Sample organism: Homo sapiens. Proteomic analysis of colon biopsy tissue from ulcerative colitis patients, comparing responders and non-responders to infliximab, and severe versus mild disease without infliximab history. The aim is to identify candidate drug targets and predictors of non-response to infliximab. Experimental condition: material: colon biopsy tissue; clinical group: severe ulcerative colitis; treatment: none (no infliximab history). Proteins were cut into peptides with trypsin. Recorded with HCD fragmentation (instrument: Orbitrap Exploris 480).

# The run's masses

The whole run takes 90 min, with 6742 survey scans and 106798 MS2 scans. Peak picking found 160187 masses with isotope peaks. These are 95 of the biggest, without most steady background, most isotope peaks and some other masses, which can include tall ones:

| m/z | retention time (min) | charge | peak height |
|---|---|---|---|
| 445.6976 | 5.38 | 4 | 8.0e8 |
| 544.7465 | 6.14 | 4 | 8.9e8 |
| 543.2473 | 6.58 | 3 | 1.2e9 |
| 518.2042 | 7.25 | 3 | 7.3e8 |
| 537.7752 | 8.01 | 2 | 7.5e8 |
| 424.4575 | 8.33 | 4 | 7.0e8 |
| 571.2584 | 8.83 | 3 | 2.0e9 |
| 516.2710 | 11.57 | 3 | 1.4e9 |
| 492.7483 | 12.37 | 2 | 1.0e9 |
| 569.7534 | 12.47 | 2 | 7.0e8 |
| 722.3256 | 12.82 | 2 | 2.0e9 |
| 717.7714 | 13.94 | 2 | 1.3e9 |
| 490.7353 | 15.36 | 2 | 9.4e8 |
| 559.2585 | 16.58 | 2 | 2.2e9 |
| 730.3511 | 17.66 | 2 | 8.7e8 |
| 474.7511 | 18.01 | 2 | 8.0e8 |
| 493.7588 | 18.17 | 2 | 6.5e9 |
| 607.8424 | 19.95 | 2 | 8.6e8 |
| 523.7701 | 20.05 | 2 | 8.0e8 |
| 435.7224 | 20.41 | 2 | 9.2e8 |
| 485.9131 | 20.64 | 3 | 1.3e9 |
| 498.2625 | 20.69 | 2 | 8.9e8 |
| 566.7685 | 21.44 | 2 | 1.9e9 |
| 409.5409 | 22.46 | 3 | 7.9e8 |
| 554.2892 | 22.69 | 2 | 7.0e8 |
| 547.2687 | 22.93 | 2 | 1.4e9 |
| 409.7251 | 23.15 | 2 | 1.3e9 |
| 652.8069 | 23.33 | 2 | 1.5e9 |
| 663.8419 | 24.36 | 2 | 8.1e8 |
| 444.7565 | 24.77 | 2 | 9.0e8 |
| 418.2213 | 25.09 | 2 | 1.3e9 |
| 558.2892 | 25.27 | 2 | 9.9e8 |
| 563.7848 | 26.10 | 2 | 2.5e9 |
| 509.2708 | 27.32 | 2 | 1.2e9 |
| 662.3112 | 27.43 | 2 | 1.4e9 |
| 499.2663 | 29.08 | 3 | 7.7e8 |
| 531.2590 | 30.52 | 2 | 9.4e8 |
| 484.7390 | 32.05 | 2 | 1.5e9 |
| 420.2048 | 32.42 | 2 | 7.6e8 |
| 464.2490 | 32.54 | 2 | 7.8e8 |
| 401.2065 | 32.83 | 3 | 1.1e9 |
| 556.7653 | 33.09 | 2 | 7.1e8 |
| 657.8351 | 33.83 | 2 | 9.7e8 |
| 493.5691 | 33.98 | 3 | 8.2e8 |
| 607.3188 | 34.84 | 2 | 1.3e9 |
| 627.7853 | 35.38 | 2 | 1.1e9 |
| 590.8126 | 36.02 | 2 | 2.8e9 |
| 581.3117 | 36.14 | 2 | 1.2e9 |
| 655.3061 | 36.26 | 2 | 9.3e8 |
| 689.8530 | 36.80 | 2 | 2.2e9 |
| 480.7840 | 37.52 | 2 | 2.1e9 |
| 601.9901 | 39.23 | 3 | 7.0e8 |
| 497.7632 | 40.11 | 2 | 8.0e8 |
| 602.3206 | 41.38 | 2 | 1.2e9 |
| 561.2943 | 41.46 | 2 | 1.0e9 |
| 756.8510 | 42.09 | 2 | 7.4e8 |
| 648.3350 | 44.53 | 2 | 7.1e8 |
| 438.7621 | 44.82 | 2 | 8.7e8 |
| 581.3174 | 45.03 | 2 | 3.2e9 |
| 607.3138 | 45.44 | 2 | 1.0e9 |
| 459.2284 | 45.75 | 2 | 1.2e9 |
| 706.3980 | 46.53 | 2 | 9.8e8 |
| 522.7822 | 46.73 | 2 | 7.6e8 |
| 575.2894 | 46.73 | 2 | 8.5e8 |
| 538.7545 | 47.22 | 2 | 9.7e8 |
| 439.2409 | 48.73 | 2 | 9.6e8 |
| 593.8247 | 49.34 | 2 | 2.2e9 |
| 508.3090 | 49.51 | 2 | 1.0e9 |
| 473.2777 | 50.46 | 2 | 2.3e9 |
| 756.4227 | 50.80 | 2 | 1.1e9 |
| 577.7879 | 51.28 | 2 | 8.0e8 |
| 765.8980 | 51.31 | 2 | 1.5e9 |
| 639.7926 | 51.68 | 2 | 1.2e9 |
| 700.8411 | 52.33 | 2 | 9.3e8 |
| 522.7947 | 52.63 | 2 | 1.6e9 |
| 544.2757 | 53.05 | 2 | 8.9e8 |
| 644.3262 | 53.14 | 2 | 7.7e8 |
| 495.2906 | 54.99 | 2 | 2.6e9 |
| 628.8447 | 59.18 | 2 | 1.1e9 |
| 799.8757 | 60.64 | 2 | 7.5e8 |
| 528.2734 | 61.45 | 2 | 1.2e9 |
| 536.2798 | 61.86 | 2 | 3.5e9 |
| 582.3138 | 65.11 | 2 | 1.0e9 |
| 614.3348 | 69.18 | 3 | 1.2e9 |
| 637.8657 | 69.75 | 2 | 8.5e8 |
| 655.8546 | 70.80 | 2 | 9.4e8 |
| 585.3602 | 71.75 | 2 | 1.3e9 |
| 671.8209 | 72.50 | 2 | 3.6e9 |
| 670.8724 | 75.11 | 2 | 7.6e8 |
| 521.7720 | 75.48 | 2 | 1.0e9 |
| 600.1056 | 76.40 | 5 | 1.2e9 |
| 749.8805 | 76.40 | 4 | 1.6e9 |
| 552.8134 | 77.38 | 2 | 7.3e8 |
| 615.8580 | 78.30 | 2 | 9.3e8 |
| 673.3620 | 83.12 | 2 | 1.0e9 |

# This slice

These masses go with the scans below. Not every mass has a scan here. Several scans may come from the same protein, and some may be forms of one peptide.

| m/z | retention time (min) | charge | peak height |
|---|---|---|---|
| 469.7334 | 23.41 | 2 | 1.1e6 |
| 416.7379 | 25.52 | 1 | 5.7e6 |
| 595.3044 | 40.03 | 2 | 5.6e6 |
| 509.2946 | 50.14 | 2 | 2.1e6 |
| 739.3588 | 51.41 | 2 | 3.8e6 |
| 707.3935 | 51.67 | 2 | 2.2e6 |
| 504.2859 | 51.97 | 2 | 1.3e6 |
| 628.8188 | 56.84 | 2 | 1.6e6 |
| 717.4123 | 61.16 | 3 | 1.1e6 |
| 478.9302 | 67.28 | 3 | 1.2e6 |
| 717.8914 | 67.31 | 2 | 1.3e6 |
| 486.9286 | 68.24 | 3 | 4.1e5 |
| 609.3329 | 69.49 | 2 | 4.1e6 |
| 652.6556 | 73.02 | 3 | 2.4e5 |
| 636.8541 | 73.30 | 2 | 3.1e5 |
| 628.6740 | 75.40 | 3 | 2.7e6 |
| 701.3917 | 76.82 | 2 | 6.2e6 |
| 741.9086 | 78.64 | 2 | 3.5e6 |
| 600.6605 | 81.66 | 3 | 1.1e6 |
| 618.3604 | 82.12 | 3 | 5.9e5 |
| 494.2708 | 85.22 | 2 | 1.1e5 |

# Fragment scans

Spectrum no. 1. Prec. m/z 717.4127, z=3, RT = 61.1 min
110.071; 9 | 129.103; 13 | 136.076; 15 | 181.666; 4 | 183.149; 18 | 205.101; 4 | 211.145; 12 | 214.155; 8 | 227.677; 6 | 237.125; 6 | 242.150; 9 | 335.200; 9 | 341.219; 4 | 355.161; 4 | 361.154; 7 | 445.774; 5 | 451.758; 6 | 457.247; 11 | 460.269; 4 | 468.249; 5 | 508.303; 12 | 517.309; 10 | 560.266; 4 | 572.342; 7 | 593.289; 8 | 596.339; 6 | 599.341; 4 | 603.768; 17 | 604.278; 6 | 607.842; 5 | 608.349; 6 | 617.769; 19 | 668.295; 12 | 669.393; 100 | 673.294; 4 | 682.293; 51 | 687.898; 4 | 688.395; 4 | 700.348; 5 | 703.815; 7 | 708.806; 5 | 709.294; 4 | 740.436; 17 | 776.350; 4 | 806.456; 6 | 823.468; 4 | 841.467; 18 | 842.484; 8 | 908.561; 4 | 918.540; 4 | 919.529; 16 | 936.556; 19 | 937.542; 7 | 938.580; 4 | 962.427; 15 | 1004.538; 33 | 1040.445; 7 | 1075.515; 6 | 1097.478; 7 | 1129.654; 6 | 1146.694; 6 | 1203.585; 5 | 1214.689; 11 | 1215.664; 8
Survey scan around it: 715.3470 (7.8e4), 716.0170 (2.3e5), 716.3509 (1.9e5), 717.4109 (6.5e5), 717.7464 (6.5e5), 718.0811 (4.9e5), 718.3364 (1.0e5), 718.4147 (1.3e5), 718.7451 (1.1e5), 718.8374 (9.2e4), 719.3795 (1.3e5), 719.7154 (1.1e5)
Peak assignments:
y1-H2O 129.103
Y immonium 136.076
internal LP-CO 183.149
internal LP 211.145
a2 214.155
b2 242.150
y6++ 335.200
b3 341.219
internal PEQ 355.161
b8-NH3++ 460.269
internal PEQL 468.249
b9-H2O++ 508.303
b9++ 517.309
y5 572.342
y11-NH3++ 599.341
y11++ 607.842
y11++ iso1 608.349
y6 669.393
y7 740.436
b7-NH3 806.456
b7 823.468
y8 841.467
a8 908.561
b8-H2O 918.540
b8-NH3 919.529
b8 936.556
y9 1004.538
b10-NH3 1129.654
b10 1146.694
y11 1214.689
Candidate: QLVKPEQLPIYTAPPLQSK (0.99)

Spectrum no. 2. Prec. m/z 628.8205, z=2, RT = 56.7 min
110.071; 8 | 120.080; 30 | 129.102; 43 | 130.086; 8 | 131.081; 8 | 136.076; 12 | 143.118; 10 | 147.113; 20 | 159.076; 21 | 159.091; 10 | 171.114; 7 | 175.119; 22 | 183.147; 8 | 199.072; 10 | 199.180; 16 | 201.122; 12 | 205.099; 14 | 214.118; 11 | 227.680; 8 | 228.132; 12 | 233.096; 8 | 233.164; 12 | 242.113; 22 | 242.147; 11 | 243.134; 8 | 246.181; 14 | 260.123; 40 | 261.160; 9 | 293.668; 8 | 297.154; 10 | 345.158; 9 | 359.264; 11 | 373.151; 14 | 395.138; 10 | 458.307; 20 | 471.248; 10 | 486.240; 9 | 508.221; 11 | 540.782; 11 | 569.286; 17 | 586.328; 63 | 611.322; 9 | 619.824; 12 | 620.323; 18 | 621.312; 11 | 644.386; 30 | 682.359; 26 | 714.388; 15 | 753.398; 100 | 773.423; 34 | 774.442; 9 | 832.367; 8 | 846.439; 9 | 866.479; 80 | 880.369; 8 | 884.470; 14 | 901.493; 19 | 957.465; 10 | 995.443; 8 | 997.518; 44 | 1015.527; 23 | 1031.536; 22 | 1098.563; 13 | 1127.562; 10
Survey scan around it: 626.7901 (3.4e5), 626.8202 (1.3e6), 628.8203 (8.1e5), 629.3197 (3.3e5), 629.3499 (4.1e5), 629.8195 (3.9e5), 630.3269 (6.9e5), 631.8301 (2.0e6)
Peak assignments:
y1-H2O 129.102
y1-NH3 130.086
a2 131.081
Y immonium 136.076
y1 147.113
b2 159.076
internal TM-CO 205.099
internal TM 233.096
b3-H2O 242.113
y2 246.181
b3 260.123
internal LAC[Carbamidomethyl] 345.158
y3 359.264
b4-H2O 373.151
internal AC[Carbamidomethyl]Y 395.138
b5-H2O 486.240
internal LAC[Carbamidomethyl]Y 508.221
y9-H2O++ 540.782
y5 682.359
y6 753.398
y7 866.479
b8-H2O 880.369
y8 997.518
y9 1098.563
Candidate: TGTMLAC[Carbamidomethyl]YLVK (0.99)

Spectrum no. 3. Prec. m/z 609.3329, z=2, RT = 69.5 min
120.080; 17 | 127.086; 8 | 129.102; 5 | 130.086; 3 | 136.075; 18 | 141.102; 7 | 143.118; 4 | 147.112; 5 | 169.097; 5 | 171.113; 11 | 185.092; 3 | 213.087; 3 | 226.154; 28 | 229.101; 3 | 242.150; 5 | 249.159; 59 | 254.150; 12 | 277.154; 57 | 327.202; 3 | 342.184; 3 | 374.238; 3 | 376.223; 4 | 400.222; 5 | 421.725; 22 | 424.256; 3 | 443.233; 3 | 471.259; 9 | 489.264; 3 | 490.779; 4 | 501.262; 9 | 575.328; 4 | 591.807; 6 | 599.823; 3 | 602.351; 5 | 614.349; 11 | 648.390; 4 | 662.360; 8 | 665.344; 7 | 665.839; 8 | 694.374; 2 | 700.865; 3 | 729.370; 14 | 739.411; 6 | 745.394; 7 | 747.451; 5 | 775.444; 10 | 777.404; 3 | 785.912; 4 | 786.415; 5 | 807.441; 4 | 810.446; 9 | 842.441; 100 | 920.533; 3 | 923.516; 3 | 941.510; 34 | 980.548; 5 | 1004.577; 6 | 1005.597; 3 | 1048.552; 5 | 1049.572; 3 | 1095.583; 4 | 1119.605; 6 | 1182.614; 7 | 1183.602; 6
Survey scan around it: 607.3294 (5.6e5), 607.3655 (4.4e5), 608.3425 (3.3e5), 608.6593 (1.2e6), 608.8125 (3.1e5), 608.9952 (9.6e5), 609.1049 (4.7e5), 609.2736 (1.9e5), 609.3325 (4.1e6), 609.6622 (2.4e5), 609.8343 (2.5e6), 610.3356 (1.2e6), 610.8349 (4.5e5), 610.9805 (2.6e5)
Peak assignments:
y1-H2O 129.102
y1-NH3 130.086
Y immonium 136.075
y1 147.112
internal PM 229.101
a2 249.159
b2 277.154
internal PML 342.184
b3 376.223
y4 400.222
y8++ 421.725
internal PMLT 443.233
y9++ 471.259
y5 501.262
y6 614.349
y7 745.394
y8 842.441
y9 941.510
Candidate: YIVPMLTVD[Dehydrated]GK (0.75); else YIVPMLT[Dehydrated]VDGK (0.05)
Localization is not certain.

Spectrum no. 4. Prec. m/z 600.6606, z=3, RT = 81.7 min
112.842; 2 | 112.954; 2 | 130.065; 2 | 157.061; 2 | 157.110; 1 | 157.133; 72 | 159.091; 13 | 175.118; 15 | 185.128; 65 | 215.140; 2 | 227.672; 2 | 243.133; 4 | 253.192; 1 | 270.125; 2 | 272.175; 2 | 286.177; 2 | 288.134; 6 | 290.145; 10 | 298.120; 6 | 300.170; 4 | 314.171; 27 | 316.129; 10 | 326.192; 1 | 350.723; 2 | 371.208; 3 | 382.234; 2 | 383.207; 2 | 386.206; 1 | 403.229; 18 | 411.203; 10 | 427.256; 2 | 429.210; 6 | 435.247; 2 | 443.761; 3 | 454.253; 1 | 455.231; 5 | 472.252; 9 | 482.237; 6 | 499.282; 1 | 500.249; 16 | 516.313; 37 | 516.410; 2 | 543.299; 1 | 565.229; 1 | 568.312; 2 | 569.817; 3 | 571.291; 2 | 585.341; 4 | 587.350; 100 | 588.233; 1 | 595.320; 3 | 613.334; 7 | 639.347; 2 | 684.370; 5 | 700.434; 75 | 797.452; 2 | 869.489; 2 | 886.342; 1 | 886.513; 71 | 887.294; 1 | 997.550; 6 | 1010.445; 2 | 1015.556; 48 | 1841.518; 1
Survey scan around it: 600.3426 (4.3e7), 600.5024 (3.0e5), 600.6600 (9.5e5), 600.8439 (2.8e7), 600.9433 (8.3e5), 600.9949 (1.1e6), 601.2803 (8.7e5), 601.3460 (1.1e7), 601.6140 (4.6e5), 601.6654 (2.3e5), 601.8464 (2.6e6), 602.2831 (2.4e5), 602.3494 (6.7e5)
Peak assignments: no assignments
Candidate: no peptide assigned

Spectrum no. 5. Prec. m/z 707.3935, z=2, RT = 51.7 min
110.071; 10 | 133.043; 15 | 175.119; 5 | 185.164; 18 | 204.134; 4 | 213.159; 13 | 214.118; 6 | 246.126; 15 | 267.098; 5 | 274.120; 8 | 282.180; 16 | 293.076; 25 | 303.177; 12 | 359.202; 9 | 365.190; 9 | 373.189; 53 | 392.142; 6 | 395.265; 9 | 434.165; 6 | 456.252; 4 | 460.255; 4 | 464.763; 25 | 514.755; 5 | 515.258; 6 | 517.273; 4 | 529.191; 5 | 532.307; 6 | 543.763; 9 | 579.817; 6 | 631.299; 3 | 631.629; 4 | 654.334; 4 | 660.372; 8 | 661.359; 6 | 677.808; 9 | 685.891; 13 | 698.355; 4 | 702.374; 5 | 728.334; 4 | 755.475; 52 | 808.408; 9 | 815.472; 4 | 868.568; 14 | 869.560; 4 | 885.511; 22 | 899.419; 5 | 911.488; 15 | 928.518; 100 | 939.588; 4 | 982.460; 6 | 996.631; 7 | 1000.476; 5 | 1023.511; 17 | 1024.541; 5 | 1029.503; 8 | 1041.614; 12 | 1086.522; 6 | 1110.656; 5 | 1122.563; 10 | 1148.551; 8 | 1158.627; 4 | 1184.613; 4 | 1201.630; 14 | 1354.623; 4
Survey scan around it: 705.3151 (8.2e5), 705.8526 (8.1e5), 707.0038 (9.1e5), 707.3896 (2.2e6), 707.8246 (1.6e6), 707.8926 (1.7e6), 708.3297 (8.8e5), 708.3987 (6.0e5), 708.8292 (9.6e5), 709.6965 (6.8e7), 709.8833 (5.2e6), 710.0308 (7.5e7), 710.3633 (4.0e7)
Peak assignments:
C(cam) immonium 133.043
y1 175.119
a2 185.164
b2 213.159
y3 359.202
b3 373.189
y8-NH3++ 456.252
y4 460.255
y8++ 464.763
y6 660.372
y8-NH3 911.488
y8 928.518
y9 1041.614
y10-NH3 1184.613
y10 1201.630
Candidate: VIC[Carbamidomethyl]IPK[Carbamyl]SITPSR (0.90)

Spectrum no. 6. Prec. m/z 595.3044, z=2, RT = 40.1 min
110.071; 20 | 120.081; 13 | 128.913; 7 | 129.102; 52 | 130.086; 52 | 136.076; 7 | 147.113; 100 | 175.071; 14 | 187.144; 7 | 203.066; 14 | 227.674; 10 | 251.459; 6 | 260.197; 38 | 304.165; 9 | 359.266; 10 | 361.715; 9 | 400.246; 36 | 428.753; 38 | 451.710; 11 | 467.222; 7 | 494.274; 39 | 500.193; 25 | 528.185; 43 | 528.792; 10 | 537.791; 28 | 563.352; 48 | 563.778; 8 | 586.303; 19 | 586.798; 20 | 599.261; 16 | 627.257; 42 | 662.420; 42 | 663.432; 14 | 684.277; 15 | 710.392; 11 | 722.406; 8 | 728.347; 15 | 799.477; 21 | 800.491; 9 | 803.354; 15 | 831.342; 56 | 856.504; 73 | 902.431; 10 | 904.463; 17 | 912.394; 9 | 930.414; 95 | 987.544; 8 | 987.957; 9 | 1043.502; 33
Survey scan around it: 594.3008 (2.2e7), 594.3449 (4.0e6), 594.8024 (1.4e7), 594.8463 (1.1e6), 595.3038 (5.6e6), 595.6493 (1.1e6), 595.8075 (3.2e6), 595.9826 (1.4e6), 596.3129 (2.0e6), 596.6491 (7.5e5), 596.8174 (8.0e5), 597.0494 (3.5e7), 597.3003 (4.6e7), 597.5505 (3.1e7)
Peak assignments:
H immonium 110.071
F immonium 120.081
y1-H2O 129.102
y1-NH3 130.086
y1 147.113
a2 175.071
b2 203.066
y2 260.197
internal VGF 304.165
y3 359.266
y7++ 400.246
y8++ 428.753
y9++ 494.274
a5 500.193
b5 528.185
y10-H2O++ 528.792
y10++ 537.791
y5 563.352
parent-H2O++ 586.303
parent-NH3++ 586.798
a6 599.261
b6 627.257
y6 662.420
b7 684.277
y7 799.477
a8 803.354
b8 831.342
y8 856.504
b9-H2O 912.394
b9 930.414
y9 987.544
b10 1043.502
Candidate: DSMGHVGFVIK (0.99)

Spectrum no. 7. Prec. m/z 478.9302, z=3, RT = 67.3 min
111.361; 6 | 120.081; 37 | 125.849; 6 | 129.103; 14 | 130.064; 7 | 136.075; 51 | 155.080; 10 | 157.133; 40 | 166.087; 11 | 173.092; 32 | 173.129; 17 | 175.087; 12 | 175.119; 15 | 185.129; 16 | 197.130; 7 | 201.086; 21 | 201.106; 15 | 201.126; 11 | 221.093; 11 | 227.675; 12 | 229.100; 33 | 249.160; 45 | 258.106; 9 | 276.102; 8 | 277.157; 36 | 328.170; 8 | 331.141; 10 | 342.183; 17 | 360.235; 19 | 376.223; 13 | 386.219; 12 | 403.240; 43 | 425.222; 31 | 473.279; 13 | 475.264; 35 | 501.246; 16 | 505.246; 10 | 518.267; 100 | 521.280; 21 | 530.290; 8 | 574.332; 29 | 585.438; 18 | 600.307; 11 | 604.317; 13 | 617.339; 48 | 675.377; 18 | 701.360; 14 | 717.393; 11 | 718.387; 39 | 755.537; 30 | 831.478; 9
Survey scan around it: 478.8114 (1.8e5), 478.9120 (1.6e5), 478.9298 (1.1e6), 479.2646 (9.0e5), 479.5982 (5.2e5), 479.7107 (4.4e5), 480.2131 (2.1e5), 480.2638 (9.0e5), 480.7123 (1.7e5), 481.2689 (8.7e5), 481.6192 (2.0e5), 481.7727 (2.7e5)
Peak assignments:
Y immonium 136.075
internal TV-CO 173.129
y1 175.119
internal VP 197.130
internal PM-CO 201.106
internal TV 201.126
internal PM 229.100
a2 249.160
b2 277.157
internal VPM 328.170
internal PML 342.183
b3 376.223
y3-NH3 386.219
y3 403.240
b4 473.279
y4-NH3 501.246
y4 518.267
y9-H2O++ 521.280
y9++ 530.290
y5-NH3 600.307
b5 604.317
y5 617.339
y6-NH3 701.360
b6 717.393
y6 718.387
y7 831.478
Candidate: YIVPMLTVDGK[Carbamyl]R (0.90)

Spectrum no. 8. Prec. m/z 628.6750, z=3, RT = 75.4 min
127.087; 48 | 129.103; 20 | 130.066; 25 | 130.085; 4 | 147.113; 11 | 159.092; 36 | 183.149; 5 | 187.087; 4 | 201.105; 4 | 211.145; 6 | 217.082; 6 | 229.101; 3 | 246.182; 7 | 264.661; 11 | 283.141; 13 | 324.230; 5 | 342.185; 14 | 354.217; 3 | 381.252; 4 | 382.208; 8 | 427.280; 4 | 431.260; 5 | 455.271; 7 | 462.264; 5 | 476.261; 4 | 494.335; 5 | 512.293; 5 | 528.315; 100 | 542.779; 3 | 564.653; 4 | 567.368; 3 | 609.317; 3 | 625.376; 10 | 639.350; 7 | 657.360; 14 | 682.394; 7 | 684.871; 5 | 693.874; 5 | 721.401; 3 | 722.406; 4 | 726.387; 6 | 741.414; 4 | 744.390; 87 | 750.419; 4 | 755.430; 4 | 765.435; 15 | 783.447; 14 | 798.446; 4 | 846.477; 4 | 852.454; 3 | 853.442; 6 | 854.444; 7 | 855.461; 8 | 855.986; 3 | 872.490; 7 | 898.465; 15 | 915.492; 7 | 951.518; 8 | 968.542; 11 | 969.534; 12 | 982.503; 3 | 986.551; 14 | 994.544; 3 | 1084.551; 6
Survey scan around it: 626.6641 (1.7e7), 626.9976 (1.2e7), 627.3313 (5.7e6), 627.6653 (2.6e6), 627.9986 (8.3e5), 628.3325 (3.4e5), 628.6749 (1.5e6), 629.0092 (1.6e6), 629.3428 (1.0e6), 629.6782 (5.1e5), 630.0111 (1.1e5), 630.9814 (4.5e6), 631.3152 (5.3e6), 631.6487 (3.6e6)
Peak assignments:
y1-H2O 129.103
y1-NH3 130.085
y1 147.113
W immonium 159.092
internal PL-CO 183.149
a2 201.105
internal PL 211.145
internal SE 217.082
b2 229.101
y2 246.182
y5++ 264.661
internal PGQ 283.141
internal PLI 324.230
b3 342.185
internal PLIG 381.252
internal PGQV 382.208
y4 431.260
b4 455.271
internal PLIGL 494.335
b5 512.293
y5 528.315
y9-NH3++ 542.779
b6 625.376
y6-H2O 639.350
y6 657.360
b7 682.394
y7-H2O 726.387
y7 744.390
b8-H2O 765.435
b8 783.447
y8-NH3 898.465
y8 915.492
b9-H2O 951.518
b9 969.534
y9-NH3 1084.551
Candidate: MPLIGLGTWK[Carbamyl]SEPGQVK (0.90)

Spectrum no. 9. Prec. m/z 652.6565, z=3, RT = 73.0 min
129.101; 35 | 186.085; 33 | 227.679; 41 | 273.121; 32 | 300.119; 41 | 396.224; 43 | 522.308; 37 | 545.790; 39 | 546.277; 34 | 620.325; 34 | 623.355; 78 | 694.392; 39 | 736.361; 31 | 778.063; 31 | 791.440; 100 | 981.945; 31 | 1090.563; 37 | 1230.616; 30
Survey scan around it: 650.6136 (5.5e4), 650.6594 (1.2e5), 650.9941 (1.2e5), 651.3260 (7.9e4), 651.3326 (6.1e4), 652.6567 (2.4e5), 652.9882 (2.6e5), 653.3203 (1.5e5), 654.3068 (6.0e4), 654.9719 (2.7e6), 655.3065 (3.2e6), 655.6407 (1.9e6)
Peak assignments:
b2 186.085
b3 273.121
internal PDS 300.119
y7++ 396.224
y4 522.308
y10++ 545.790
y5 623.355
y6 694.392
y7 791.440
y10 1090.563
Candidate: GQSFFIDAPDSPATLAYR (0.90)

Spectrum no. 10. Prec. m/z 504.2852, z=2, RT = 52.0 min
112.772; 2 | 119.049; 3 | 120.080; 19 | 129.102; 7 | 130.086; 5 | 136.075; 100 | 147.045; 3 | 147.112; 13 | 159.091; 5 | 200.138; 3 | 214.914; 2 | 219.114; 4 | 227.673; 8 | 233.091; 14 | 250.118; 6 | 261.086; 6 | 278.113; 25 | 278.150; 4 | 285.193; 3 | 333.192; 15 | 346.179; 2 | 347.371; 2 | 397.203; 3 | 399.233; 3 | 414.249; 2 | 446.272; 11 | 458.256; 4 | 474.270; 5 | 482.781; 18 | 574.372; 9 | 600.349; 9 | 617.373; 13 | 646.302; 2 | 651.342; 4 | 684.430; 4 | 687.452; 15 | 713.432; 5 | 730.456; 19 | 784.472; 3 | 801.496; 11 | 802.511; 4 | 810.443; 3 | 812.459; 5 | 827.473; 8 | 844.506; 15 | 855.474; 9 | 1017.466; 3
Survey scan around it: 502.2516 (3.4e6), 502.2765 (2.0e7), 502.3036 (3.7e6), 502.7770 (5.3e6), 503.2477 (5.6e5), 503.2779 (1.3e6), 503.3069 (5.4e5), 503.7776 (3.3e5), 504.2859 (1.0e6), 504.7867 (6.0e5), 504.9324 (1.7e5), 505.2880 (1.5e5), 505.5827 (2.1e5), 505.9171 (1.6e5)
Peak assignments:
y1-H2O 129.102
y1-NH3 130.086
Y immonium 136.075
y1 147.112
W immonium 159.091
a2 250.118
b2-NH3 261.086
b2 278.113
internal IK[Carbamyl] 285.193
y2 333.192
internal NIK[Carbamyl] 399.233
y6-NH3++ 414.249
y3 446.272
y4-NH3 600.349
y4 617.373
y5-NH3 713.432
y5 730.456
y6-NH3 827.473
y6 844.506
Candidate: YNIK[Carbamyl]LWK (0.90)

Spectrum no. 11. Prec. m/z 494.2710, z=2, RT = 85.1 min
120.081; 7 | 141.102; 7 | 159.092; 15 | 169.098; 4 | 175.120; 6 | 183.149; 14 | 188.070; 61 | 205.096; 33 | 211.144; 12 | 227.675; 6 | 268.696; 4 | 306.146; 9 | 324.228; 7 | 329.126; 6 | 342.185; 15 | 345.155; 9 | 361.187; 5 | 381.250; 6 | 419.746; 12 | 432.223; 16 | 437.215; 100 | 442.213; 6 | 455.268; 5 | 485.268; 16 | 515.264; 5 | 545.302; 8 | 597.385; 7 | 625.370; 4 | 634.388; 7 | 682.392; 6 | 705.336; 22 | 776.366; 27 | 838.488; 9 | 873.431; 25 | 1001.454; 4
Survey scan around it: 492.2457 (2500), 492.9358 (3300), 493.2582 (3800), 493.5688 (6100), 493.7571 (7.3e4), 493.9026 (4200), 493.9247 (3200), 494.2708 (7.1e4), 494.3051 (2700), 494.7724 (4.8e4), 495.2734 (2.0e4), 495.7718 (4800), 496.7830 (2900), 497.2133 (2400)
Compared with scan 8, this peptide measures about 896.48 Da lighter. Shared peaks include that scan's b3, b4, b6 and b7.
Peak assignments:
W immonium 159.092
y1 205.096
y2 306.146
internal PLI 324.228
b3 342.185
y3-H2O 345.155
internal PLIG 381.250
b4 455.268
parent-H2O++ 485.268
y5-H2O 515.264
b6 625.370
b7 682.392
y8-H2O 838.488
Candidate: MPLIGLGTW (0.90); else MPILGLGTW (0.10)
I/L variants: identical fragment masses.

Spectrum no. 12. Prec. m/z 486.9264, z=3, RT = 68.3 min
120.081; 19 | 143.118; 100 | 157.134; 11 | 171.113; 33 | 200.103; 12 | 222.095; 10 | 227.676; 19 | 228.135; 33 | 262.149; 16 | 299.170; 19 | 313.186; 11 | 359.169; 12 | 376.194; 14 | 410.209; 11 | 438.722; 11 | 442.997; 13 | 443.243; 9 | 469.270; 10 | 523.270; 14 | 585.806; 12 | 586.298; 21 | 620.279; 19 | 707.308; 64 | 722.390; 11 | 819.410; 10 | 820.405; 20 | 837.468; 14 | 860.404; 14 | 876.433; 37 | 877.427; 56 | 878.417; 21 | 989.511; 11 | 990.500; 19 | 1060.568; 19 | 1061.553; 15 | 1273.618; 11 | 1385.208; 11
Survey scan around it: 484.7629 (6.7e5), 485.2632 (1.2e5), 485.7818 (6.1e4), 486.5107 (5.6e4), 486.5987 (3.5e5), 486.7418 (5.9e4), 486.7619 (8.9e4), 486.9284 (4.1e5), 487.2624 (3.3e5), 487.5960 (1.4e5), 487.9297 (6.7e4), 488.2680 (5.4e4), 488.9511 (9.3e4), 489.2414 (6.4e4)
Peak assignments:
F immonium 120.081
a2 143.118
b2 171.113
internal QA 200.103
internal VQ 228.135
y2 262.149
internal VQA 299.170
internal QAL 313.186
y3-NH3 359.169
y3 376.194
b5 469.270
y4 523.270
y11-H2O++ 586.298
y5 620.279
y6 707.308
y7 820.405
y8-NH3 860.404
y8 877.427
y9 990.500
y10 1061.553
Candidate: GLVQALGLSN[Ammonia-loss]FNSR (0.75)

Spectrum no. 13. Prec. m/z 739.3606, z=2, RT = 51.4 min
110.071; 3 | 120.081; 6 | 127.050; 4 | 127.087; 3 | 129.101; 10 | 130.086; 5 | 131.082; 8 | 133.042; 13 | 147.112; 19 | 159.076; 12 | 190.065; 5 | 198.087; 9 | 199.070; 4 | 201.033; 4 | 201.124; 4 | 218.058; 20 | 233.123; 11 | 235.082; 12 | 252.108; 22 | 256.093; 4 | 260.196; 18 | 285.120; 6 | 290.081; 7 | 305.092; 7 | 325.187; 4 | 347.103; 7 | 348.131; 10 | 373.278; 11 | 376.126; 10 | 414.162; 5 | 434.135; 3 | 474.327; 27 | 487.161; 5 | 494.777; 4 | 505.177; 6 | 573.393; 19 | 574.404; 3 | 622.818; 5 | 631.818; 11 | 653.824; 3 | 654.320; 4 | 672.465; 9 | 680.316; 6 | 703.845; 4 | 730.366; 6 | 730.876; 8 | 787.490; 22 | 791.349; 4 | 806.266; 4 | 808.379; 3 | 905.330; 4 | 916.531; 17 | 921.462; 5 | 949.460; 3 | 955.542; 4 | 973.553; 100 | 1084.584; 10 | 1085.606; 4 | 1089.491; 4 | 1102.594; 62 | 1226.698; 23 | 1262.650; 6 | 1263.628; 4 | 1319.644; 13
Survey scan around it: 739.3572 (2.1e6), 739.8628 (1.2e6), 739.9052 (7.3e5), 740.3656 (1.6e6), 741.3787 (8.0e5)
Peak assignments:
y1-H2O 129.101
y1-NH3 130.086
a2 131.082
C(cam) immonium 133.042
y1 147.112
b2 159.076
internal GC[Carbamidomethyl]-CO 190.065
b3-H2O 198.087
internal VT 201.124
internal GC[Carbamidomethyl] 218.058
y2 260.196
internal C[Carbamidomethyl]E 290.081
internal SGC[Carbamidomethyl] 305.092
internal GC[Carbamidomethyl]E 347.103
a4 348.131
y3 373.278
b4 376.126
internal SGC[Carbamidomethyl]E 434.135
y4 474.327
b5-H2O 487.161
b5 505.177
y5 573.393
y11-H2O++ 622.818
y11++ 631.818
y6 672.465
y13++ 703.845
parent-H2O++ 730.366
y7 787.490
b8 806.266
b9 905.330
y8 916.531
y9-H2O 955.542
y9 973.553
y10-H2O 1084.584
y10 1102.594
y12 1319.644
Candidate: ASGC[Carbamidomethyl]EGEDVVTLLK (0.99)

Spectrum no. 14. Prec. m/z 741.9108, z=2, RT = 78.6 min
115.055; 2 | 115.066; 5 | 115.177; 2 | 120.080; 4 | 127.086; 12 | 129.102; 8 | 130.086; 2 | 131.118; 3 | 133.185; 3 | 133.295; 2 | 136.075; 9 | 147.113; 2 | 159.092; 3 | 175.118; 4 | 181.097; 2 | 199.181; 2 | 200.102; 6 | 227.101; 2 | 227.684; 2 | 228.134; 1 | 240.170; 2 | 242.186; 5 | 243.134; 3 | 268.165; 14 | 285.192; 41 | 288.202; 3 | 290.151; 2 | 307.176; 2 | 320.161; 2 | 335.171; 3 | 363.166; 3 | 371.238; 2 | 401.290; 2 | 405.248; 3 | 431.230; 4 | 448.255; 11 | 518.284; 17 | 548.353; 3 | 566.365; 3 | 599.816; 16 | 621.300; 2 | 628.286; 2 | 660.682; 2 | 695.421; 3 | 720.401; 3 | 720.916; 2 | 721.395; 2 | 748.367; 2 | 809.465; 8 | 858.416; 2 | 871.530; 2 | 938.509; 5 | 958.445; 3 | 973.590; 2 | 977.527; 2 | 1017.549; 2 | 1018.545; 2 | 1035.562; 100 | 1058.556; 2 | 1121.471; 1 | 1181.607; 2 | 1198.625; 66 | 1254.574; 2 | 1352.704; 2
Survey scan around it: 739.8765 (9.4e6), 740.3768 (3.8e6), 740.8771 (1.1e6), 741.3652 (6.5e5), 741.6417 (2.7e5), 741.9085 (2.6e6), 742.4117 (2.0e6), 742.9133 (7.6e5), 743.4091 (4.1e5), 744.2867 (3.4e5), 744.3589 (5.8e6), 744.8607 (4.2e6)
Peak assignments:
F immonium 120.080
Y immonium 136.075
y1 175.118
internal PE 227.101
b2-NH3 268.165
b2 285.192
y2 288.202
internal K[Carbamyl]Y-CO 307.176
internal K[Carbamyl]Y 335.171
y3 401.290
b3-NH3 431.230
b3 448.255
y8++ 518.284
y4 548.353
y9++ 599.816
y5 695.421
internal PENFFL 748.367
y6 809.465
y7 938.509
y8-H2O 1017.549
y8-H2O iso1 1018.545
y8 1035.562
y9-NH3 1181.607
y9 1198.625
y10-NH3 1352.704
Candidate: IK[Carbamyl]YPENFFLLR (0.90)

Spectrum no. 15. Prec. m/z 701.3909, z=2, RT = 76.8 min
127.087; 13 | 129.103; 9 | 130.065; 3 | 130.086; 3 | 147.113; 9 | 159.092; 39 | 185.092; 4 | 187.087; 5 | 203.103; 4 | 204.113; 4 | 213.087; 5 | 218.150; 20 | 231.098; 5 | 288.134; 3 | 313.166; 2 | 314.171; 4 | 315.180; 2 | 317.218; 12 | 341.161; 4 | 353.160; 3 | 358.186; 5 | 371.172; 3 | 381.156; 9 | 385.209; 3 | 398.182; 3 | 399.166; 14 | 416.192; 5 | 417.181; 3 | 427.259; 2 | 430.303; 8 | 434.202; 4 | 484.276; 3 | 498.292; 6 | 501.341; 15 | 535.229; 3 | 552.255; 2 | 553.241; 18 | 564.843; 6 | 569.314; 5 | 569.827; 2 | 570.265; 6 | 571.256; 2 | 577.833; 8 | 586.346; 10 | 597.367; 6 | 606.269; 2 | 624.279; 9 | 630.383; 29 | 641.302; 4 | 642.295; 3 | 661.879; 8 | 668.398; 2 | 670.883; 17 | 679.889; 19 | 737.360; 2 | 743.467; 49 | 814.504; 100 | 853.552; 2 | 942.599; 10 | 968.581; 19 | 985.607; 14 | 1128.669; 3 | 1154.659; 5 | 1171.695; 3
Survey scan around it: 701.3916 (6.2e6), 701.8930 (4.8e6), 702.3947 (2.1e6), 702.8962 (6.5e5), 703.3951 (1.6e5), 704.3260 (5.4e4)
Peak assignments:
y1-H2O 129.103
y1-NH3 130.086
y1 147.113
W immonium 159.092
a2 203.103
b2-H2O 213.087
y2 218.150
b2 231.098
internal TW 288.134
internal ALE 314.171
y3 317.218
internal WK[Carbamyl] 358.186
internal ALEA 385.209
b3-H2O 399.166
b3 417.181
internal LEAL 427.259
y4 430.303
y5 501.341
b4-H2O 570.265
b4-NH3 571.256
y10-NH3++ 577.833
y10++ 586.346
y6 630.383
b5-H2O 641.302
b5-NH3 642.295
y7 743.467
y8 814.504
y9-NH3 968.581
y9 985.607
y10-NH3 1154.659
y10 1171.695
Candidate: ETWK[Carbamyl]ALEALVAK (0.90)

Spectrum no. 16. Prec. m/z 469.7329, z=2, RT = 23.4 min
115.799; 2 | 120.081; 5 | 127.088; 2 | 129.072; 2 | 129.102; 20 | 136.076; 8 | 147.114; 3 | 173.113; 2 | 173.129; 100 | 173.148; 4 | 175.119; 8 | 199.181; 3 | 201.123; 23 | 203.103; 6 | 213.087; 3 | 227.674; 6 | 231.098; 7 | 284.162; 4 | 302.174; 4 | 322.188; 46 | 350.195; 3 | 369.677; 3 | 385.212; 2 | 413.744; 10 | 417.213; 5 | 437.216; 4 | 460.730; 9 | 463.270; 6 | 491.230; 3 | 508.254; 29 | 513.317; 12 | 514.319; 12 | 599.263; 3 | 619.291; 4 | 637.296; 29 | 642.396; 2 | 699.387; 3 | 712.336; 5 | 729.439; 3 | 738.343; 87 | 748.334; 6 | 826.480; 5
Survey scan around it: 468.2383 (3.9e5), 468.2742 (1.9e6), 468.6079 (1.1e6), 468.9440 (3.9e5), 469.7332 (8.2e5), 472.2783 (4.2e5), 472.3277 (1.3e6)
Peak assignments:
F immonium 120.081
a2 173.129
y1 175.119
b2 201.123
internal TE-CO 203.103
internal TE-H2O 213.087
internal TE 231.098
b3-H2O 284.162
b3 302.174
y2 322.188
y6++ 369.677
y7-H2O++ 417.213
y3 437.216
parent-H2O++ 460.730
y4-NH3 491.230
y4 508.254
b6-H2O 599.263
y5-H2O 619.291
y5 637.296
y6 738.343
Candidate: SLTEADFR (0.99)

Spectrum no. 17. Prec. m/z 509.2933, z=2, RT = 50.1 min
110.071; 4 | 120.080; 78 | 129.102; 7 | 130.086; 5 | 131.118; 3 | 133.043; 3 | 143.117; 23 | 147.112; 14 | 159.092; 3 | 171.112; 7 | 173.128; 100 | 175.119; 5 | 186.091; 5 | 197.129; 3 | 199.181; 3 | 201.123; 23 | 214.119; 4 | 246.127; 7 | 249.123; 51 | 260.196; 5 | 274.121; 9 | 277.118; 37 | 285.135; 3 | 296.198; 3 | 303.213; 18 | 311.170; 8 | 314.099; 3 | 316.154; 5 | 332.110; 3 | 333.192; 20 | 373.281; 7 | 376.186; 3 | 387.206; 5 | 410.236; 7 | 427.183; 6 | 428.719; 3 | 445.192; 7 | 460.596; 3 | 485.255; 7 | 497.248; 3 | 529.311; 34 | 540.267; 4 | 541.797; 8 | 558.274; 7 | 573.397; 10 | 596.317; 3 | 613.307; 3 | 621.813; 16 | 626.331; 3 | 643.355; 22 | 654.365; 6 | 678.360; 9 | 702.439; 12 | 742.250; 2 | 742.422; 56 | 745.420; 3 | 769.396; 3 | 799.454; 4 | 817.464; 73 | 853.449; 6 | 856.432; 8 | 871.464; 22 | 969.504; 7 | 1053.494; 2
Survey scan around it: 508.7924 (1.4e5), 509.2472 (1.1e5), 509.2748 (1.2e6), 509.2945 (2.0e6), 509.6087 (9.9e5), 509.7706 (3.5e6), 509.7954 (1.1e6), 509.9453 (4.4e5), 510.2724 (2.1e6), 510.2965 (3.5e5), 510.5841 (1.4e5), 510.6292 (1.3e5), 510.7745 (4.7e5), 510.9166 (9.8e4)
Peak assignments:
y1-H2O 129.102
y1-NH3 130.086
y1 147.112
a2 173.128
b2 201.123
y2 260.196
internal DES-H2O 314.099
internal DES 332.110
y3 373.281
b4-H2O 427.183
b4 445.192
y5 573.397
y6 702.439
y7-H2O 799.454
y7 817.464
Candidate: SLDESILLK (0.98)

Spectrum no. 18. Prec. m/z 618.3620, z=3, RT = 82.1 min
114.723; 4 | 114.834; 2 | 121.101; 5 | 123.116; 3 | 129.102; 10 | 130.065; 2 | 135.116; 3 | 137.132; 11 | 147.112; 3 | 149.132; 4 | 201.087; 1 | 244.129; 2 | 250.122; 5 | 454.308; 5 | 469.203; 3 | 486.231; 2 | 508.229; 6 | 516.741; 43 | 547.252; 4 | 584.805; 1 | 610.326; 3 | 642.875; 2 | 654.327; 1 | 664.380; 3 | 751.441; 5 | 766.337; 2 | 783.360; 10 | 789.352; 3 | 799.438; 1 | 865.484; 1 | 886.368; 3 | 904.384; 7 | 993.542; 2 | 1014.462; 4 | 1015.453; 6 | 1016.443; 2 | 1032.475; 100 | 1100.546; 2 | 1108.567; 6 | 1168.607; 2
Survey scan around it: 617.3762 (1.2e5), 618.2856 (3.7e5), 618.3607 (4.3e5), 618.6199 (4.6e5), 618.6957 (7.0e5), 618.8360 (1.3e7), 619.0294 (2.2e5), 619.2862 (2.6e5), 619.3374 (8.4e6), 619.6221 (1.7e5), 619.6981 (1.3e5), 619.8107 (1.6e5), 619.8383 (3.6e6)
Peak assignments: no assignments
Candidate: no confident match

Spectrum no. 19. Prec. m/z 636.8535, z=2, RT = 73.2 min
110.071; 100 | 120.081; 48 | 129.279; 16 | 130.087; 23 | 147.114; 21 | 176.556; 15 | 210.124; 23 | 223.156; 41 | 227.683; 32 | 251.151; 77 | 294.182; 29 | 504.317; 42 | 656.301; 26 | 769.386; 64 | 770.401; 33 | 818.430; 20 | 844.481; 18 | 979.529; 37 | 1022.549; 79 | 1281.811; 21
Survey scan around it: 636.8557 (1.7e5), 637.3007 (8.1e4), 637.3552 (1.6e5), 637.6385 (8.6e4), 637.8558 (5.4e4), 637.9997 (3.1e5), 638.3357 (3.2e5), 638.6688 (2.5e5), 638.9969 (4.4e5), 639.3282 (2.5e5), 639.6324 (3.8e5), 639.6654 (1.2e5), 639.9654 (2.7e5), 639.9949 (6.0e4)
Peak assignments:
H immonium 110.071
F immonium 120.081
y1-NH3 130.087
y1 147.114
a2 223.156
b2 251.151
y2 294.182
y4 504.317
b5 656.301
b6 769.386
b8 979.529
y8 1022.549
Candidate: HLEEFLPIFK (0.99)

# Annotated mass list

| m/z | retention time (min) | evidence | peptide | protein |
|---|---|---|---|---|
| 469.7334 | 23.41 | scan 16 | SLTEADFR | VPS4B |
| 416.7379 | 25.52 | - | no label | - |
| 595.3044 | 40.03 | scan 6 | DSMGHVGFVIK | SDCBP2 |
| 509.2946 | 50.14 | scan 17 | SLDESILLK | HK2 |
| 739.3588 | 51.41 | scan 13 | ASGC[Carbamidomethyl]EGEDVVTLLK | HK2 |
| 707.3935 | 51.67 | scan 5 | VIC[Carbamidomethyl]IPK[Carbamyl]SITPSR | AKR1A1 |
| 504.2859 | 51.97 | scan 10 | YNIK[Carbamyl]LWK | PPP1CA (or a close relative) |
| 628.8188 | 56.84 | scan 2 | TGTMLAC[Carbamidomethyl]YLVK | DUSP23 |
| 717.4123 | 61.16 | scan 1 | QLVKPEQLPIYTAPPLQSK | APOOL |
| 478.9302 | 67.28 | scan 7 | YIVPMLTVDGK[Carbamyl]R | AKR1A1 |
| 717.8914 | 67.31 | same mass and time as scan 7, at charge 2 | YIVPMLTVDGK[Carbamyl]R | AKR1A1 |
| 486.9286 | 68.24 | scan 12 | GLVQALGLSN[Ammonia-loss]FNSR (uncertain) | AKR1A1, if the peptide is right |
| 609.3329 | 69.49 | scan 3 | YIVPMLTVD[Dehydrated]GK (site uncertain) | AKR1A1 |
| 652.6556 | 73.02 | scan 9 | GQSFFIDAPDSPATLAYR | NUBP1 |
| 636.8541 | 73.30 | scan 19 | HLEEFLPIFK | ANKS4B |
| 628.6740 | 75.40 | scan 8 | MPLIGLGTWK[Carbamyl]SEPGQVK | AKR1A1 |
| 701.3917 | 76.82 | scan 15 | ETWK[Carbamyl]ALEALVAK | AKR1A1 |
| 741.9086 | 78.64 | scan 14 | IK[Carbamyl]YPENFFLLR | PPP1CA (or a close relative) |
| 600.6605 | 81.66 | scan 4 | no label | - |
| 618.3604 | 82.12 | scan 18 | no label | - |
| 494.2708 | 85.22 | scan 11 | MPLIGLGTW | AKR1A1 (or a close relative) |

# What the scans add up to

- Scans 3, 5, 7, 8, 11 and 15: 6 peptides of Aldo-keto reductase family 1 member A1 (AKR1A1, P14550). These scans cover residues 14-30, 142-153, 258-269 and 298-309 of its 325 residues. 1 of the peptides could also come from a close relative. Scan 12 may belong here too.
- Scans 10 and 14: 2 peptides of Serine/threonine-protein phosphatase PP1-alpha catalytic subunit (PPP1CA, P62136). These scans cover residues 112-122 and 144-150 of its 330 residues. Each could also come from a close relative.
- Scans 13 and 17: 2 peptides of Hexokinase-2 (HK2, P52789). These scans cover residues 610-618 and 625-638 of its 917 residues.